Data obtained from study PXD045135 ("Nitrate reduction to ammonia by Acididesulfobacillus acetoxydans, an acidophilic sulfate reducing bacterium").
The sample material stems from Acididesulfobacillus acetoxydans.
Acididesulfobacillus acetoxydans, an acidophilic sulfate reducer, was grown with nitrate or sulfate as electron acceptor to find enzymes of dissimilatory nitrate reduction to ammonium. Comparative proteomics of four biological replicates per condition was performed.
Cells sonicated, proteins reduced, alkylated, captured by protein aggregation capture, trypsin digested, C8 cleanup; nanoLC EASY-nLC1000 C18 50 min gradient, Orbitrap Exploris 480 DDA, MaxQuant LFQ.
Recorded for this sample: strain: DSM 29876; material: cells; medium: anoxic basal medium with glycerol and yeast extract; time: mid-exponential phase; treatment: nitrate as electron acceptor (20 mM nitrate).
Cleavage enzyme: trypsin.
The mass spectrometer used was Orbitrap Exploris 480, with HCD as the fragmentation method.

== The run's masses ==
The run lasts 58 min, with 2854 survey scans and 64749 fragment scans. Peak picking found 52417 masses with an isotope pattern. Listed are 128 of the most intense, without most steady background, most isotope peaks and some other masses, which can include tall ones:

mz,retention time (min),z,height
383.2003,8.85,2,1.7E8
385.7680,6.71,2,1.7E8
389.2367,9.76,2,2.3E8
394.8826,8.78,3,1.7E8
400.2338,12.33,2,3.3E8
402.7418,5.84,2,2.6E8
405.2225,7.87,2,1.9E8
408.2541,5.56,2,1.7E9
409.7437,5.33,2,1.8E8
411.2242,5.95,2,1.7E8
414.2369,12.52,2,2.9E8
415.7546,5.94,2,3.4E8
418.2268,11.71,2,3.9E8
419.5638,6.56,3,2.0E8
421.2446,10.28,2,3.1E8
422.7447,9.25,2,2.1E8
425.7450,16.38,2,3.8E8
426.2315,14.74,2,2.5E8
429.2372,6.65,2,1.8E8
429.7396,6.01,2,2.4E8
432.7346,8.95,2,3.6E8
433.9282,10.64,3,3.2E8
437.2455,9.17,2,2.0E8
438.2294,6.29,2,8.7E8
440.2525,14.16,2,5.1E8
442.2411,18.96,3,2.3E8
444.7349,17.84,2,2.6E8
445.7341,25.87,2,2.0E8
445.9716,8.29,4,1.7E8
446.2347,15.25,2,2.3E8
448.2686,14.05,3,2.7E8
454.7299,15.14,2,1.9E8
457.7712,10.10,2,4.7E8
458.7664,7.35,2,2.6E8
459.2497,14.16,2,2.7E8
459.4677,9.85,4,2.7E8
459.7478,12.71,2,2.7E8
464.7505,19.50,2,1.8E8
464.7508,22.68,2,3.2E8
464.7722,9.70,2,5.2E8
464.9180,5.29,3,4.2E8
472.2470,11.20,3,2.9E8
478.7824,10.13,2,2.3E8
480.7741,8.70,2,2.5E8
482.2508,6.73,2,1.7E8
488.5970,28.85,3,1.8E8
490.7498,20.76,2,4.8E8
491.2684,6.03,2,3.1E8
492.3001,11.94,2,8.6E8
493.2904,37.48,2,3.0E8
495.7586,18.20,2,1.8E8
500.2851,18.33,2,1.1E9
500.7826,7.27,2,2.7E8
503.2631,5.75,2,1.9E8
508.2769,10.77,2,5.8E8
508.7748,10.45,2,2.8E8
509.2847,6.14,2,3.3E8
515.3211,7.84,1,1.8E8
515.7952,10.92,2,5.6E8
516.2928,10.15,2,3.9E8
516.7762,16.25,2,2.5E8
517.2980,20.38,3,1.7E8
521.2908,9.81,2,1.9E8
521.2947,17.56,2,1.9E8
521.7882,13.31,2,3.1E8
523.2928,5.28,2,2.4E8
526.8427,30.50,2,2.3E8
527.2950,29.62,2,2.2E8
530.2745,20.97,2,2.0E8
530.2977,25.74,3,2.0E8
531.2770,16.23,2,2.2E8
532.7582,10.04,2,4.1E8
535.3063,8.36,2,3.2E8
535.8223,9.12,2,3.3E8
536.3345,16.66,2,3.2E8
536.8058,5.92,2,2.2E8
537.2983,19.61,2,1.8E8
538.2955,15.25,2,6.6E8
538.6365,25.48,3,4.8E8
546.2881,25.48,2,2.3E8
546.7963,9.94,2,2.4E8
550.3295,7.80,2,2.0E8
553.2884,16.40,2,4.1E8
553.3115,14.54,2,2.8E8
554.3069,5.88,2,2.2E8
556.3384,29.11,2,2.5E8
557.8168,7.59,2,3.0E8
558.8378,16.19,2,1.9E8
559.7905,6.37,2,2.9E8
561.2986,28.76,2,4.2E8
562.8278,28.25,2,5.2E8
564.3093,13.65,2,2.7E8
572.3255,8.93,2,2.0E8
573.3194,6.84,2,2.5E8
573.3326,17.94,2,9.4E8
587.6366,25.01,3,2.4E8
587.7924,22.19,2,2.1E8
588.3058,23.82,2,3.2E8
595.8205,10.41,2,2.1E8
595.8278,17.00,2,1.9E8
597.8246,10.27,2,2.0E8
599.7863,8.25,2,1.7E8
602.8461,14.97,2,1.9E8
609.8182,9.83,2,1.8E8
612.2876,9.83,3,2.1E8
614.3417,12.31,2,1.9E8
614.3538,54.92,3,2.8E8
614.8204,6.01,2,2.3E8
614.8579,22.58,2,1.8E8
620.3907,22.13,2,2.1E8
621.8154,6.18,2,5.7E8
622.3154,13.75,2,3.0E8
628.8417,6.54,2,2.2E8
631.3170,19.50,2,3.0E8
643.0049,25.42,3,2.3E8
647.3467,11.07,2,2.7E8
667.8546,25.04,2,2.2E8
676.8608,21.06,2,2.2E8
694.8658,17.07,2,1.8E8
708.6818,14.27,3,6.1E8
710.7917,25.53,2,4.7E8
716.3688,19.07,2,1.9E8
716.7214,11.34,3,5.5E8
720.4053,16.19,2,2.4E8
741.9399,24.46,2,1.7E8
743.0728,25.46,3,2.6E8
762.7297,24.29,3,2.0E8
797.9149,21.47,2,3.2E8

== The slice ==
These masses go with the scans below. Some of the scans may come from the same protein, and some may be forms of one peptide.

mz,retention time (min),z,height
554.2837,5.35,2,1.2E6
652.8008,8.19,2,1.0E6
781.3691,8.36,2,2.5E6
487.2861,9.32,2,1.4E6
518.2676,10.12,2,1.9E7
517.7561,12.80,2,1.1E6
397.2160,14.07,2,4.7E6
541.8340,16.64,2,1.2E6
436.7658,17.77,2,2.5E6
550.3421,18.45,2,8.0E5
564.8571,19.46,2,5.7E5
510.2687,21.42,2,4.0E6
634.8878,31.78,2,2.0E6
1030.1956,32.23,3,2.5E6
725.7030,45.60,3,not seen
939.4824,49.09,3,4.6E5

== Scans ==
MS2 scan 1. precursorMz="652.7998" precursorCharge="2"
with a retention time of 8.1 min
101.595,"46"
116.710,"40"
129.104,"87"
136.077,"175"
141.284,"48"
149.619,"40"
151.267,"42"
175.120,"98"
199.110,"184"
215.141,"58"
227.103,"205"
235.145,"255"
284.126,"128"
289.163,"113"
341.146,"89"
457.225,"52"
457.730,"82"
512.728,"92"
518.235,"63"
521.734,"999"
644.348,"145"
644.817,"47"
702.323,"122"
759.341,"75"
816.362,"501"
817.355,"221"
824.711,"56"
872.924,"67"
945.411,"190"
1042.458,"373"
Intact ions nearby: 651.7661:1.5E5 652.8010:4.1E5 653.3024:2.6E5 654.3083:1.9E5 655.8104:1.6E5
Interpretation: YVPEGGPSGGDGGR
Conf.: secure
Could also be: none
From: GTPase Obg (obg, A0A8S0X2Q7)
Peak labels: 136.077 = imm(Y), 175.120 = y1, 199.110 = int(PE-CO), 227.103 = int(PE), 235.145 = a2, 284.126 = int(PEG), 289.163 = y3, 341.146 = int(PEGG), 512.728 = y12-H2O²⁺, 518.235 = y6, 521.734 = y12²⁺, 702.323 = y8, 759.341 = y9, 816.362 = y10, 945.411 = y11, 1042.458 = y12

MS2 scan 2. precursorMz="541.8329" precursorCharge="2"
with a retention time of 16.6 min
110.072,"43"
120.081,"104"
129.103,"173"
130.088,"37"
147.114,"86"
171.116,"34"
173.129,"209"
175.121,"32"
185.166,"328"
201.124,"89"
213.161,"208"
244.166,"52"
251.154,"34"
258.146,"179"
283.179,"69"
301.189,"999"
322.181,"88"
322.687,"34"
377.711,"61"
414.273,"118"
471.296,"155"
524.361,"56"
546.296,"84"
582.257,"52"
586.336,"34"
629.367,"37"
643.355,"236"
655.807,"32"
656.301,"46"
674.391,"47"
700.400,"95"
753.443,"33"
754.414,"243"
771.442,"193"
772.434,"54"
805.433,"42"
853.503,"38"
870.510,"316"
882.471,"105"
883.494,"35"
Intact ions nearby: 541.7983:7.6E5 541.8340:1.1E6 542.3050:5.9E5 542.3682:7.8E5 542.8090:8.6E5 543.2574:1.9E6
Interpretation: VIVAANIGTPK
Conf.: secure
Could also be: none
From: Phosphoenolpyruvate-protein phosphotransferase (DEACI_3834, A0A8S0X198)
Peak labels: 129.103 = y1-H2O, 130.088 = y1-NH3, 147.114 = y1, 185.166 = a2, 213.161 = b2, 244.166 = y2, 377.711 = y8-NH3²⁺, 629.367 = y6, 700.400 = y7, 754.414 = y8-NH3, 771.442 = y8, 870.510 = y9

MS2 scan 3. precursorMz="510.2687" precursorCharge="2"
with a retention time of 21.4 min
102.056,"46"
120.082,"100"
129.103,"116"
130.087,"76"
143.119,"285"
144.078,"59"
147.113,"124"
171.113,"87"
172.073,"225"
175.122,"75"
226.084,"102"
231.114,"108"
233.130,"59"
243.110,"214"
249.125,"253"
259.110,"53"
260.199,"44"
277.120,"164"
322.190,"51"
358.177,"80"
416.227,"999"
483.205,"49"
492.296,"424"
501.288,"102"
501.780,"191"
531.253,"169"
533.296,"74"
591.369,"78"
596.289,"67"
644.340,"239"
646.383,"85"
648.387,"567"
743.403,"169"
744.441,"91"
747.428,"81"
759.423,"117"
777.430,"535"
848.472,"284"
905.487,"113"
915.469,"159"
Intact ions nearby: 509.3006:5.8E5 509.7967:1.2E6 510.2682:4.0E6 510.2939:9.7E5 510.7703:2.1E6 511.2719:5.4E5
Interpretation: NGAEGVGLFR
Conf.: secure
Could also be: none
From: Phosphoenolpyruvate-protein phosphotransferase (DEACI_3834, A0A8S0X198)
Peak labels: 102.056 = imm(E), 120.082 = imm(F), 143.119 = int(GL-CO), 144.078 = a2, 171.113 = int(GL), 172.073 = b2, 175.122 = y1, 226.084 = b3-NH3, 243.110 = b3, 322.190 = y2, 416.227 = y8-NH3²⁺, 492.296 = y4, 591.369 = y5, 648.387 = y6, 759.423 = y7-H2O, 777.430 = y7, 848.472 = y8, 905.487 = y9

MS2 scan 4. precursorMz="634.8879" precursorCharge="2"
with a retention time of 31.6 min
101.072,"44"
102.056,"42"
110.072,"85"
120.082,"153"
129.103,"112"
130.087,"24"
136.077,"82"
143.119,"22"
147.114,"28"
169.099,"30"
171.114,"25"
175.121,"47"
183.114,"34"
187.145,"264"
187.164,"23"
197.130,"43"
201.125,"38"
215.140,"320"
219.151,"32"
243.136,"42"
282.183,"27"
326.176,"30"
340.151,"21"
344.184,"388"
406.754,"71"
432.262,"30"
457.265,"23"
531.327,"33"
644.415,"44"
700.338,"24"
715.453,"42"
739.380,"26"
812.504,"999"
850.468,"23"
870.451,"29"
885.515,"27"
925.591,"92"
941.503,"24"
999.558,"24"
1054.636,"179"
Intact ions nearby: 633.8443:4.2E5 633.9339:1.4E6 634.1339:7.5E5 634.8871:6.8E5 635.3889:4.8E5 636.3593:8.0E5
Interpretation: TLEIPAIVGTVR
Conf.: secure
Could also be: none
From: Phosphoenolpyruvate-protein phosphotransferase (DEACI_3834, A0A8S0X198)
Peak labels: 102.056 = imm(E), 169.099 = int(PA), 175.121 = y1, 183.114 = int(TV-H2O), 187.145 = a2, 197.130 = b2-H2O, 201.125 = int(TV), 215.140 = b2, 243.136 = int(LE), 282.183 = int(IPA), 326.176 = b3-H2O, 344.184 = b3, 406.754 = y8²⁺, 432.262 = y4, 457.265 = b4, 531.327 = y5, 644.415 = y6, 715.453 = y7, 812.504 = y8, 925.591 = y9, 1054.636 = y10

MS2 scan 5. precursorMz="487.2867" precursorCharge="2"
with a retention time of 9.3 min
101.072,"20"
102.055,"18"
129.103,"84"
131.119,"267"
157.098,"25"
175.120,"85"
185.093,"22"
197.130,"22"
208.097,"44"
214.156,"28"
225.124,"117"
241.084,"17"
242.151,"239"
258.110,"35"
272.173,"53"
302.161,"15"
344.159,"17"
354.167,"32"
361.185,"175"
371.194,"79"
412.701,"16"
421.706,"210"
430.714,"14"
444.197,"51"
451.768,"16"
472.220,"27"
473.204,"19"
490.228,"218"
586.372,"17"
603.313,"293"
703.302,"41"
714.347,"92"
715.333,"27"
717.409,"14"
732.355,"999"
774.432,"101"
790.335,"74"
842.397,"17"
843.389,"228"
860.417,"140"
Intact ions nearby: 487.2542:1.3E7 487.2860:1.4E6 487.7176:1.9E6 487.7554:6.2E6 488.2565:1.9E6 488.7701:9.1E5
Interpretation: AKGMLAQVR
Conf.: probable
Could also be: none
From: Phosphoenolpyruvate-protein phosphotransferase (DEACI_3834, A0A8S0X198)
Peak labels: 101.072 = imm(Q), 175.120 = y1, 451.768 = y8²⁺, 586.372 = y5, 717.409 = y6, 774.432 = y7
Apparently also in the isolation window: LQEIEGER (2+), giving 242.151 = b2, 361.185 = y3, 371.194 = b3, 490.228 = y4, 603.313 = y5, 732.355 = y6, 860.417 = y7

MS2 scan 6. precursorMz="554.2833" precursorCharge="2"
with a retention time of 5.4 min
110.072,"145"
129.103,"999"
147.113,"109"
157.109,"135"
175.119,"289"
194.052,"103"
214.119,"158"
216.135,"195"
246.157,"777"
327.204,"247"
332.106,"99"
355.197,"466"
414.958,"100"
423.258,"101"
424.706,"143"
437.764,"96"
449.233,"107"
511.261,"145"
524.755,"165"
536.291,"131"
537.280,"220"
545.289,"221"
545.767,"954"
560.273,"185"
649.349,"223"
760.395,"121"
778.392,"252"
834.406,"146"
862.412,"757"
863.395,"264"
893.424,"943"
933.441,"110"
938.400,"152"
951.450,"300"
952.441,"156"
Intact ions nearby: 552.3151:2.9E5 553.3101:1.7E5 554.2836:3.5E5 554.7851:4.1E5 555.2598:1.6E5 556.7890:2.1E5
Interpretation: RYVENAEAR
Conf.: probable
Could also be: none
From: EXLDI protein (DEACI_1024, A0A8S0WWL7)
Peak labels: 157.109 = y1-H2O, 175.119 = y1, 246.157 = y2, 545.767 = prec-NH3²⁺, 560.273 = y5, 834.406 = a7, 862.412 = b7, 933.441 = b8, 951.450 = y8

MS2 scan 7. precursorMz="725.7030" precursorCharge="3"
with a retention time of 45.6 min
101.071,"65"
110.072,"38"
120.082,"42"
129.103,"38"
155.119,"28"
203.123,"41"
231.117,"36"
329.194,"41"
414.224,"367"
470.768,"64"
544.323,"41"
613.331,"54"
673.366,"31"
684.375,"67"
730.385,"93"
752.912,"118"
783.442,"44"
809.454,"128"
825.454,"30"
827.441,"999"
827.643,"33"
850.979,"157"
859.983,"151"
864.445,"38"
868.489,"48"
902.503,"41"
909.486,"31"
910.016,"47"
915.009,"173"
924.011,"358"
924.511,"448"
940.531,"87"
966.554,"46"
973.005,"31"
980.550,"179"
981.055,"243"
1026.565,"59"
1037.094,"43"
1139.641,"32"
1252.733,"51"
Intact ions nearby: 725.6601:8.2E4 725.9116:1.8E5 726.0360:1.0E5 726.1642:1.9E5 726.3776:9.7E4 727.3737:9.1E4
Interpretation: VMFANAFTDEFEKLVQTGK
Conf.: uncertain
Could also be: none
From: Alkaline-phosphatase-like, core domain protein (DEACI_0610, A0A8S0WLE2), if the peptide is right
Peak labels: 101.071 = imm(Q), 120.082 = imm(F), 129.103 = y1-H2O, 203.123 = a2, 231.117 = b2, 973.005 = y17²⁺
Apparently also in the isolation window: IRVEDAVGSVLLHDLTQILPGESKGPR (4+), giving 329.194 = y3, 544.323 = y5, 613.331 = b5, 673.366 = y6, 730.385 = y7, 827.441 = y8, 1139.641 = b11, 1252.733 = b12

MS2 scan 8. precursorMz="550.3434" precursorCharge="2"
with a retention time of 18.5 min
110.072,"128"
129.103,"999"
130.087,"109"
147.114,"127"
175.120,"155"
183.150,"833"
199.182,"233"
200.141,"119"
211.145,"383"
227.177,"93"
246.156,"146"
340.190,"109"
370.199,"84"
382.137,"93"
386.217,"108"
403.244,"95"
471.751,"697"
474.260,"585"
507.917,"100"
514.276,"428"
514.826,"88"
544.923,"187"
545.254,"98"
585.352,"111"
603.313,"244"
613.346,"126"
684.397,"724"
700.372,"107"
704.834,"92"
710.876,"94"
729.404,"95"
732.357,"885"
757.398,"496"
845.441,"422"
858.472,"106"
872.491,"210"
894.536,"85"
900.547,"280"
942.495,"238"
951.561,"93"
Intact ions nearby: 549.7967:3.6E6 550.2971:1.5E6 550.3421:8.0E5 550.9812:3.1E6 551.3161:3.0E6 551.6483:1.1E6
Interpretation: AKGLEEIIVK
Conf.: probable
Could also be: none
From: EXLDI protein (DEACI_1024, A0A8S0WWL7)
Peak labels: 129.103 = y1-H2O, 130.087 = y1-NH3, 147.114 = y1, 200.141 = b2, 514.826 = y9²⁺, 900.547 = y8
Apparently also in the isolation window: RTGAQVSGPIPLPTEK (3+), giving 386.217 = b4, 514.276 = b5, 613.346 = b6, 684.397 = y6, 700.372 = b7, 757.398 = b8, 894.536 = y8

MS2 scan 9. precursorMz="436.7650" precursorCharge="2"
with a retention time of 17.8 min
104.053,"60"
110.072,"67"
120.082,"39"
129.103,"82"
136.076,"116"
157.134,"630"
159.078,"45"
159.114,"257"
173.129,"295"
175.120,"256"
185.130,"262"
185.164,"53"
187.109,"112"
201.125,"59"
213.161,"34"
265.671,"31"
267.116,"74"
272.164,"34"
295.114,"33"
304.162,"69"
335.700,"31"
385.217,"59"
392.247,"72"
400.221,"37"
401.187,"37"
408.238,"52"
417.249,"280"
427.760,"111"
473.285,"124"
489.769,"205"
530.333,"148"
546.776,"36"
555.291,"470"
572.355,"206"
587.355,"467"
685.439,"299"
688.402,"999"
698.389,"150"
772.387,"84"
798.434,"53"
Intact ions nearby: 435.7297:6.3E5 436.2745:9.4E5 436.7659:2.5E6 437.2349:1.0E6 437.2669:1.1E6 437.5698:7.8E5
Interpretation: ALTGIIER
Conf.: secure
Could also be: none
From: Alkaline-phosphatase-like, core domain protein (DEACI_0610, A0A8S0WLE2)
Peak labels: 157.134 = a2, 159.078 = int(TG), 175.120 = y1, 185.130 = b2, 265.671 = y4²⁺, 272.164 = int(LTG), 304.162 = y2, 335.700 = y6-H2O²⁺, 392.247 = y7-H2O²⁺, 400.221 = y3-NH3, 417.249 = y3, 427.760 = prec-H2O²⁺, 530.333 = y4, 587.355 = y5, 688.402 = y6

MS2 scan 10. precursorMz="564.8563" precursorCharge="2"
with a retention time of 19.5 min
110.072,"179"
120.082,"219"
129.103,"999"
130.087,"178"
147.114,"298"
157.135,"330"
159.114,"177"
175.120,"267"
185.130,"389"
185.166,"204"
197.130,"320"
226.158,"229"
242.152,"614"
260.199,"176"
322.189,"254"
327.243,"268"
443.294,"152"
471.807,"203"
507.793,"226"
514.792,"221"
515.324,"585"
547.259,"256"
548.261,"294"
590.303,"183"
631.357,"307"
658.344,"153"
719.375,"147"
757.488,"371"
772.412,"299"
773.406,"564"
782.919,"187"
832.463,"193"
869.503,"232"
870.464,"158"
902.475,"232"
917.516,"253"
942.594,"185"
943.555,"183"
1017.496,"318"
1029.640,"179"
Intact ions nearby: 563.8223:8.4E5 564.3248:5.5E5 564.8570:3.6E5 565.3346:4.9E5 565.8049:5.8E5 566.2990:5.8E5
Interpretation: VSGKDVLVALK
Conf.: secure
Could also be: none
From: HicA mRNA interferase family (DEACI_1981, A0A8S0XYQ7)
Peak labels: 129.103 = y1-H2O, 130.087 = y1-NH3, 147.114 = y1, 159.114 = a2, 260.199 = y2, 443.294 = y8²⁺, 471.807 = y9²⁺, 515.324 = y10²⁺, 757.488 = y7, 942.594 = y9, 1029.640 = y10

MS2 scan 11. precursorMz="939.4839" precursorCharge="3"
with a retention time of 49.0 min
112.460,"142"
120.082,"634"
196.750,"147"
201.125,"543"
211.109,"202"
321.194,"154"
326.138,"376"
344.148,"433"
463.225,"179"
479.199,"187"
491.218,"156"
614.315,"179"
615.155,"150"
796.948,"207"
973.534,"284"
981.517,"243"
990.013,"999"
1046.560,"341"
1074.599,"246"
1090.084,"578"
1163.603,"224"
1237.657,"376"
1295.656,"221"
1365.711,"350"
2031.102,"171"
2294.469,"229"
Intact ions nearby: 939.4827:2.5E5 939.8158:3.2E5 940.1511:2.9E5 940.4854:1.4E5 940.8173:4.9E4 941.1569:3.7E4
Interpretation: EVDFFSIGTNDLIQYTTAVDRLNGK
Conf.: probable
Could also be: none
From: Phosphoenolpyruvate-protein phosphotransferase (DEACI_3834, A0A8S0X198)
Peak labels: 120.082 = imm(F), 201.125 = a2, 211.109 = b2-H2O, 326.138 = b3-H2O, 344.148 = b3, 491.218 = b4, 973.534 = y9, 981.517 = y18-NH3²⁺, 990.013 = y18²⁺, 1046.560 = y19²⁺, 1074.599 = y10, 1090.084 = y20²⁺, 1163.603 = y21²⁺, 1237.657 = y11, 1365.711 = y12

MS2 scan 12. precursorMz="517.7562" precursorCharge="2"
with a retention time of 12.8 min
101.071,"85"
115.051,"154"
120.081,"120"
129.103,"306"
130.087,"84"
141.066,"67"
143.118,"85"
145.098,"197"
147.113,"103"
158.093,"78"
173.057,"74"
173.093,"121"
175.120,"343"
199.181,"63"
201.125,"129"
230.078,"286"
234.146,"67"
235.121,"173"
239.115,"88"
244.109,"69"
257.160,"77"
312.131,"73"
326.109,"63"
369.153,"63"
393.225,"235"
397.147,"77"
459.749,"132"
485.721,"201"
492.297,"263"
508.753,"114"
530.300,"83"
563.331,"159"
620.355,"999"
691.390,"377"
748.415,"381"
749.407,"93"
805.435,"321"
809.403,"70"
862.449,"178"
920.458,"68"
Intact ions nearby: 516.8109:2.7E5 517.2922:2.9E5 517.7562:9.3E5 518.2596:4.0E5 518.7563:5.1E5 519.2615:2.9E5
Interpretation: GGDGGAGAVAFR
Conf.: secure
Could also be: none
From: GTPase Obg (obg, A0A8S0X2Q7)
Peak labels: 115.051 = b2, 120.081 = imm(F), 158.093 = y1-NH3, 173.057 = int(GD), 175.120 = y1, 230.078 = b3, 326.109 = b5-H2O, 393.225 = y3, 397.147 = b6-H2O, 492.297 = y4, 508.753 = prec-H2O²⁺, 563.331 = y5, 620.355 = y6, 691.390 = y7, 748.415 = y8, 805.435 = y9, 920.458 = y10

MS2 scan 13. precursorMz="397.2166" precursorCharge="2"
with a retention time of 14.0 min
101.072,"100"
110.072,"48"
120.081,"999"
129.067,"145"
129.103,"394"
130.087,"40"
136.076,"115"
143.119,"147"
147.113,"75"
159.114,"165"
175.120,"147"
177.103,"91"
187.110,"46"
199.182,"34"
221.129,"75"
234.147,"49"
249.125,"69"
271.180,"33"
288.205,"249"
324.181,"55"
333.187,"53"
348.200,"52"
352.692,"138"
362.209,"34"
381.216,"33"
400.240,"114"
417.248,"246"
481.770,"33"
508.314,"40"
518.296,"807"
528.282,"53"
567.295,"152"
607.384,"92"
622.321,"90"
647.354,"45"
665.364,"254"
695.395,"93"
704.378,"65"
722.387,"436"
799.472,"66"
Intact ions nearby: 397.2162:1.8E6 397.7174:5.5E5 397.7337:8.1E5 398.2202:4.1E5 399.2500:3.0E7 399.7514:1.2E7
Interpretation: AGFTEIR
Conf.: secure
Could also be: none
From: HicA mRNA interferase family (DEACI_1981, A0A8S0XYQ7)
Peak labels: 101.072 = a2, 120.081 = imm(F), 129.067 = b2, 175.120 = y1, 221.129 = int(FT-CO), 249.125 = int(FT), 271.180 = y2-NH3, 288.205 = y2, 324.181 = y5-H2O²⁺, 333.187 = y5²⁺, 352.692 = y6-H2O²⁺, 417.248 = y3, 518.296 = y4, 647.354 = y5-H2O, 665.364 = y5, 704.378 = y6-H2O, 722.387 = y6

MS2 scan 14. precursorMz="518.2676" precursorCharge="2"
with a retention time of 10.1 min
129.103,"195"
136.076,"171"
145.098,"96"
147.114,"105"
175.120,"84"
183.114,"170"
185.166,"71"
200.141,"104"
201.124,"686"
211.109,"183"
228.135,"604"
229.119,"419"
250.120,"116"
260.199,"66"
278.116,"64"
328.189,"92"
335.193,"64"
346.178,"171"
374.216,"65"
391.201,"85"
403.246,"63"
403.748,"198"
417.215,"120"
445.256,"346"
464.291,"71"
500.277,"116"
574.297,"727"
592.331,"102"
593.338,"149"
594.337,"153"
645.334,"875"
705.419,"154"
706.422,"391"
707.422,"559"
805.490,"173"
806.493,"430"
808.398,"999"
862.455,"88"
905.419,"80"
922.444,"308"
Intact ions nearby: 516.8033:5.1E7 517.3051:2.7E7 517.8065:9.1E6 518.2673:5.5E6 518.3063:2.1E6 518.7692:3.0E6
Interpretation: LNYAEAQAR
Conf.: secure
Could also be: none
From: Phosphoenolpyruvate-protein phosphotransferase (DEACI_3834, A0A8S0X198)
Peak labels: 136.076 = imm(Y), 175.120 = y1, 200.141 = a2, 211.109 = b2-NH3, 228.135 = b2, 250.120 = int(NY-CO), 278.116 = int(NY), 374.216 = y3, 391.201 = b3, 445.256 = y4, 574.297 = y5, 645.334 = y6, 808.398 = y7, 905.419 = y8-NH3, 922.444 = y8
Apparently also in the isolation window: DLVLEKTSK (2+), giving 147.114 = y1, 229.119 = b2, 328.189 = b3, 335.193 = y3, 592.331 = y5, 705.419 = y6

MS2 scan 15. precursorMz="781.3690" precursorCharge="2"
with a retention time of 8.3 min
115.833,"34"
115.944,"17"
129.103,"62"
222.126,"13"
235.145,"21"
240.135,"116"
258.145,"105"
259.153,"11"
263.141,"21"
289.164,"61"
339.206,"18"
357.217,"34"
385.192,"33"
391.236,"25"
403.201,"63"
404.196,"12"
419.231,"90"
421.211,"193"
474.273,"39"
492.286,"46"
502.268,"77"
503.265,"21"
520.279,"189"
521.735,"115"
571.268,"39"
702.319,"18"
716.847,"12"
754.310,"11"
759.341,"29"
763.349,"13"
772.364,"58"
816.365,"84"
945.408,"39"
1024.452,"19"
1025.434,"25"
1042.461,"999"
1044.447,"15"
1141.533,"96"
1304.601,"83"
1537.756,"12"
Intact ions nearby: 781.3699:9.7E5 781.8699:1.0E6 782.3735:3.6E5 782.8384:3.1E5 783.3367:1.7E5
Against scan 1, this peptide measures about 257.14 Da heavier. Recurring here: scan 1's y3, y8, y9, y10, y11, y12 and y12²⁺.
Interpretation: EKYVPEGGPSGGDGGR
Conf.: secure
Could also be: none
From: GTPase Obg (obg, A0A8S0X2Q7)
Peak labels: 235.145 = int(YV-CO), 240.135 = b2-H2O, 258.145 = b2, 263.141 = int(YV), 289.164 = y3, 391.236 = int(KYV), 403.201 = b3-H2O, 404.196 = y4, 421.211 = b3, 492.286 = a4, 502.268 = b4-H2O, 520.279 = b4, 521.735 = y12²⁺, 571.268 = y13²⁺, 702.319 = y8, 716.847 = y15²⁺, 759.341 = y9, 772.364 = prec-H2O²⁺, 816.365 = y10, 945.408 = y11, 1024.452 = y12-H2O, 1025.434 = y12-NH3, 1042.461 = y12, 1141.533 = y13, 1304.601 = y14

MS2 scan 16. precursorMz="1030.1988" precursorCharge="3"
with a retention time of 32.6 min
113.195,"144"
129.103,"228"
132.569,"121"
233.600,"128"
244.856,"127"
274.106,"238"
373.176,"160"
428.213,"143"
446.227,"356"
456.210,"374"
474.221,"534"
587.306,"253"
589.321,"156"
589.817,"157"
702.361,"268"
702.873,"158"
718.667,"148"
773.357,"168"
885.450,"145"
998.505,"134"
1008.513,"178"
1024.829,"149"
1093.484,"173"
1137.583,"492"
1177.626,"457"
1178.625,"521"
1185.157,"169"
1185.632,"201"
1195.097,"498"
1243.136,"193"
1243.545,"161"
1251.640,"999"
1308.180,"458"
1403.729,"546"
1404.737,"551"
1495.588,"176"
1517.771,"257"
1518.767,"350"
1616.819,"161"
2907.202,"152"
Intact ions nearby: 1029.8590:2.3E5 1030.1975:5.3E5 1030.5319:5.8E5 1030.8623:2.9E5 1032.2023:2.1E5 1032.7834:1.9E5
Interpretation: TGDSLILDGN(deam)SGEVIVNPEPDVLGTYREK
Conf.: uncertain
Could also be: TGDSLILDGNSGEVIVN(deam)PEPDVLGTYREK (outside chance)
The peaks do not settle the modification site.
From: Phosphoenolpyruvate-protein phosphotransferase (DEACI_3834, A0A8S0X198), if the peptide is right
Peak labels, assuming the first: 129.103 = y1-H2O, 274.106 = b3, 373.176 = int(GDSL), 446.227 = a5, 456.210 = b5-H2O, 474.221 = b5, 587.306 = b6, 589.321 = y10²⁺, 589.817 = y10²⁺ iso1, 702.361 = y12²⁺, 1137.583 = y21²⁺, 1177.626 = y10, 1178.625 = y10 iso1, 1195.097 = y22²⁺, 1243.136 = y23-NH3²⁺, 1243.545 = b13-NH3, 1251.640 = y23²⁺, 1308.180 = y24²⁺, 1403.729 = y12, 1404.737 = y12 iso1, 1517.771 = y13, 1518.767 = y13 iso1, 1616.819 = y14

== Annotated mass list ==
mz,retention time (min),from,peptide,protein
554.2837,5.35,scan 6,RYVENAEAR,EXLDI protein (A0A8S0WWL7)
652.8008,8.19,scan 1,YVPEGGPSGGDGGR,obg
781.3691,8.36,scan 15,EKYVPEGGPSGGDGGR,obg
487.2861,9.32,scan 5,AKGMLAQVR,Phosphoenolpyruvate-protein phosphotransferase (A0A8S0X198)
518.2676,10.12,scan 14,LNYAEAQAR,Phosphoenolpyruvate-protein phosphotransferase (A0A8S0X198)
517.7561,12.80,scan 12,GGDGGAGAVAFR,obg
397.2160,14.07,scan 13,AGFTEIR,HicA mRNA interferase family (A0A8S0XYQ7)
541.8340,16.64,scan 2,VIVAANIGTPK,Phosphoenolpyruvate-protein phosphotransferase (A0A8S0X198)
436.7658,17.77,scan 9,ALTGIIER,"Alkaline-phosphatase-like, core domain protein (A0A8S0WLE2)"
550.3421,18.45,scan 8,AKGLEEIIVK,EXLDI protein (A0A8S0WWL7)
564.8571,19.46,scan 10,VSGKDVLVALK,HicA mRNA interferase family (A0A8S0XYQ7)
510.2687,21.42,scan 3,NGAEGVGLFR,Phosphoenolpyruvate-protein phosphotransferase (A0A8S0X198)
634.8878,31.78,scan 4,TLEIPAIVGTVR,Phosphoenolpyruvate-protein phosphotransferase (A0A8S0X198)
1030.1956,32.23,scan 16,TGDSLILDGN(deam)SGEVIVNPEPDVLGTYREK (only a guess),"Phosphoenolpyruvate-protein phosphotransferase (A0A8S0X198), if the peptide is right"
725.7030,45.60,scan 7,VMFANAFTDEFEKLVQTGK (uncertain),"Alkaline-phosphatase-like, core domain protein (A0A8S0WLE2), if the peptide is right"
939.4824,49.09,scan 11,EVDFFSIGTNDLIQYTTAVDRLNGK,Phosphoenolpyruvate-protein phosphotransferase (A0A8S0X198)

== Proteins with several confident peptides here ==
- Scans 1, 12 and 15: 3 peptides of GTPase Obg (obg, A0A8S0X2Q7). These scans cover residues 12-23 and 25-40 of its 425 residues.
- Scans 2, 3, 4, 5, 11 and 14: 6 peptides of Phosphoenolpyruvate-protein phosphotransferase (DEACI_3834, A0A8S0X198). These scans cover residues 191-202, 264-274, 282-291, 397-405, 440-464 and 535-543 of its 563 residues. Scan 16 may belong here too.
- Scans 6 and 8: 2 peptides of EXLDI protein (DEACI_1024, A0A8S0WWL7). These scans cover residues 37-55 of its 207 residues.
- Scans 10 and 13: 2 peptides of HicA mRNA interferase family (DEACI_1981, A0A8S0XYQ7). These scans cover residues 7-17 and 19-25 of its 76 residues.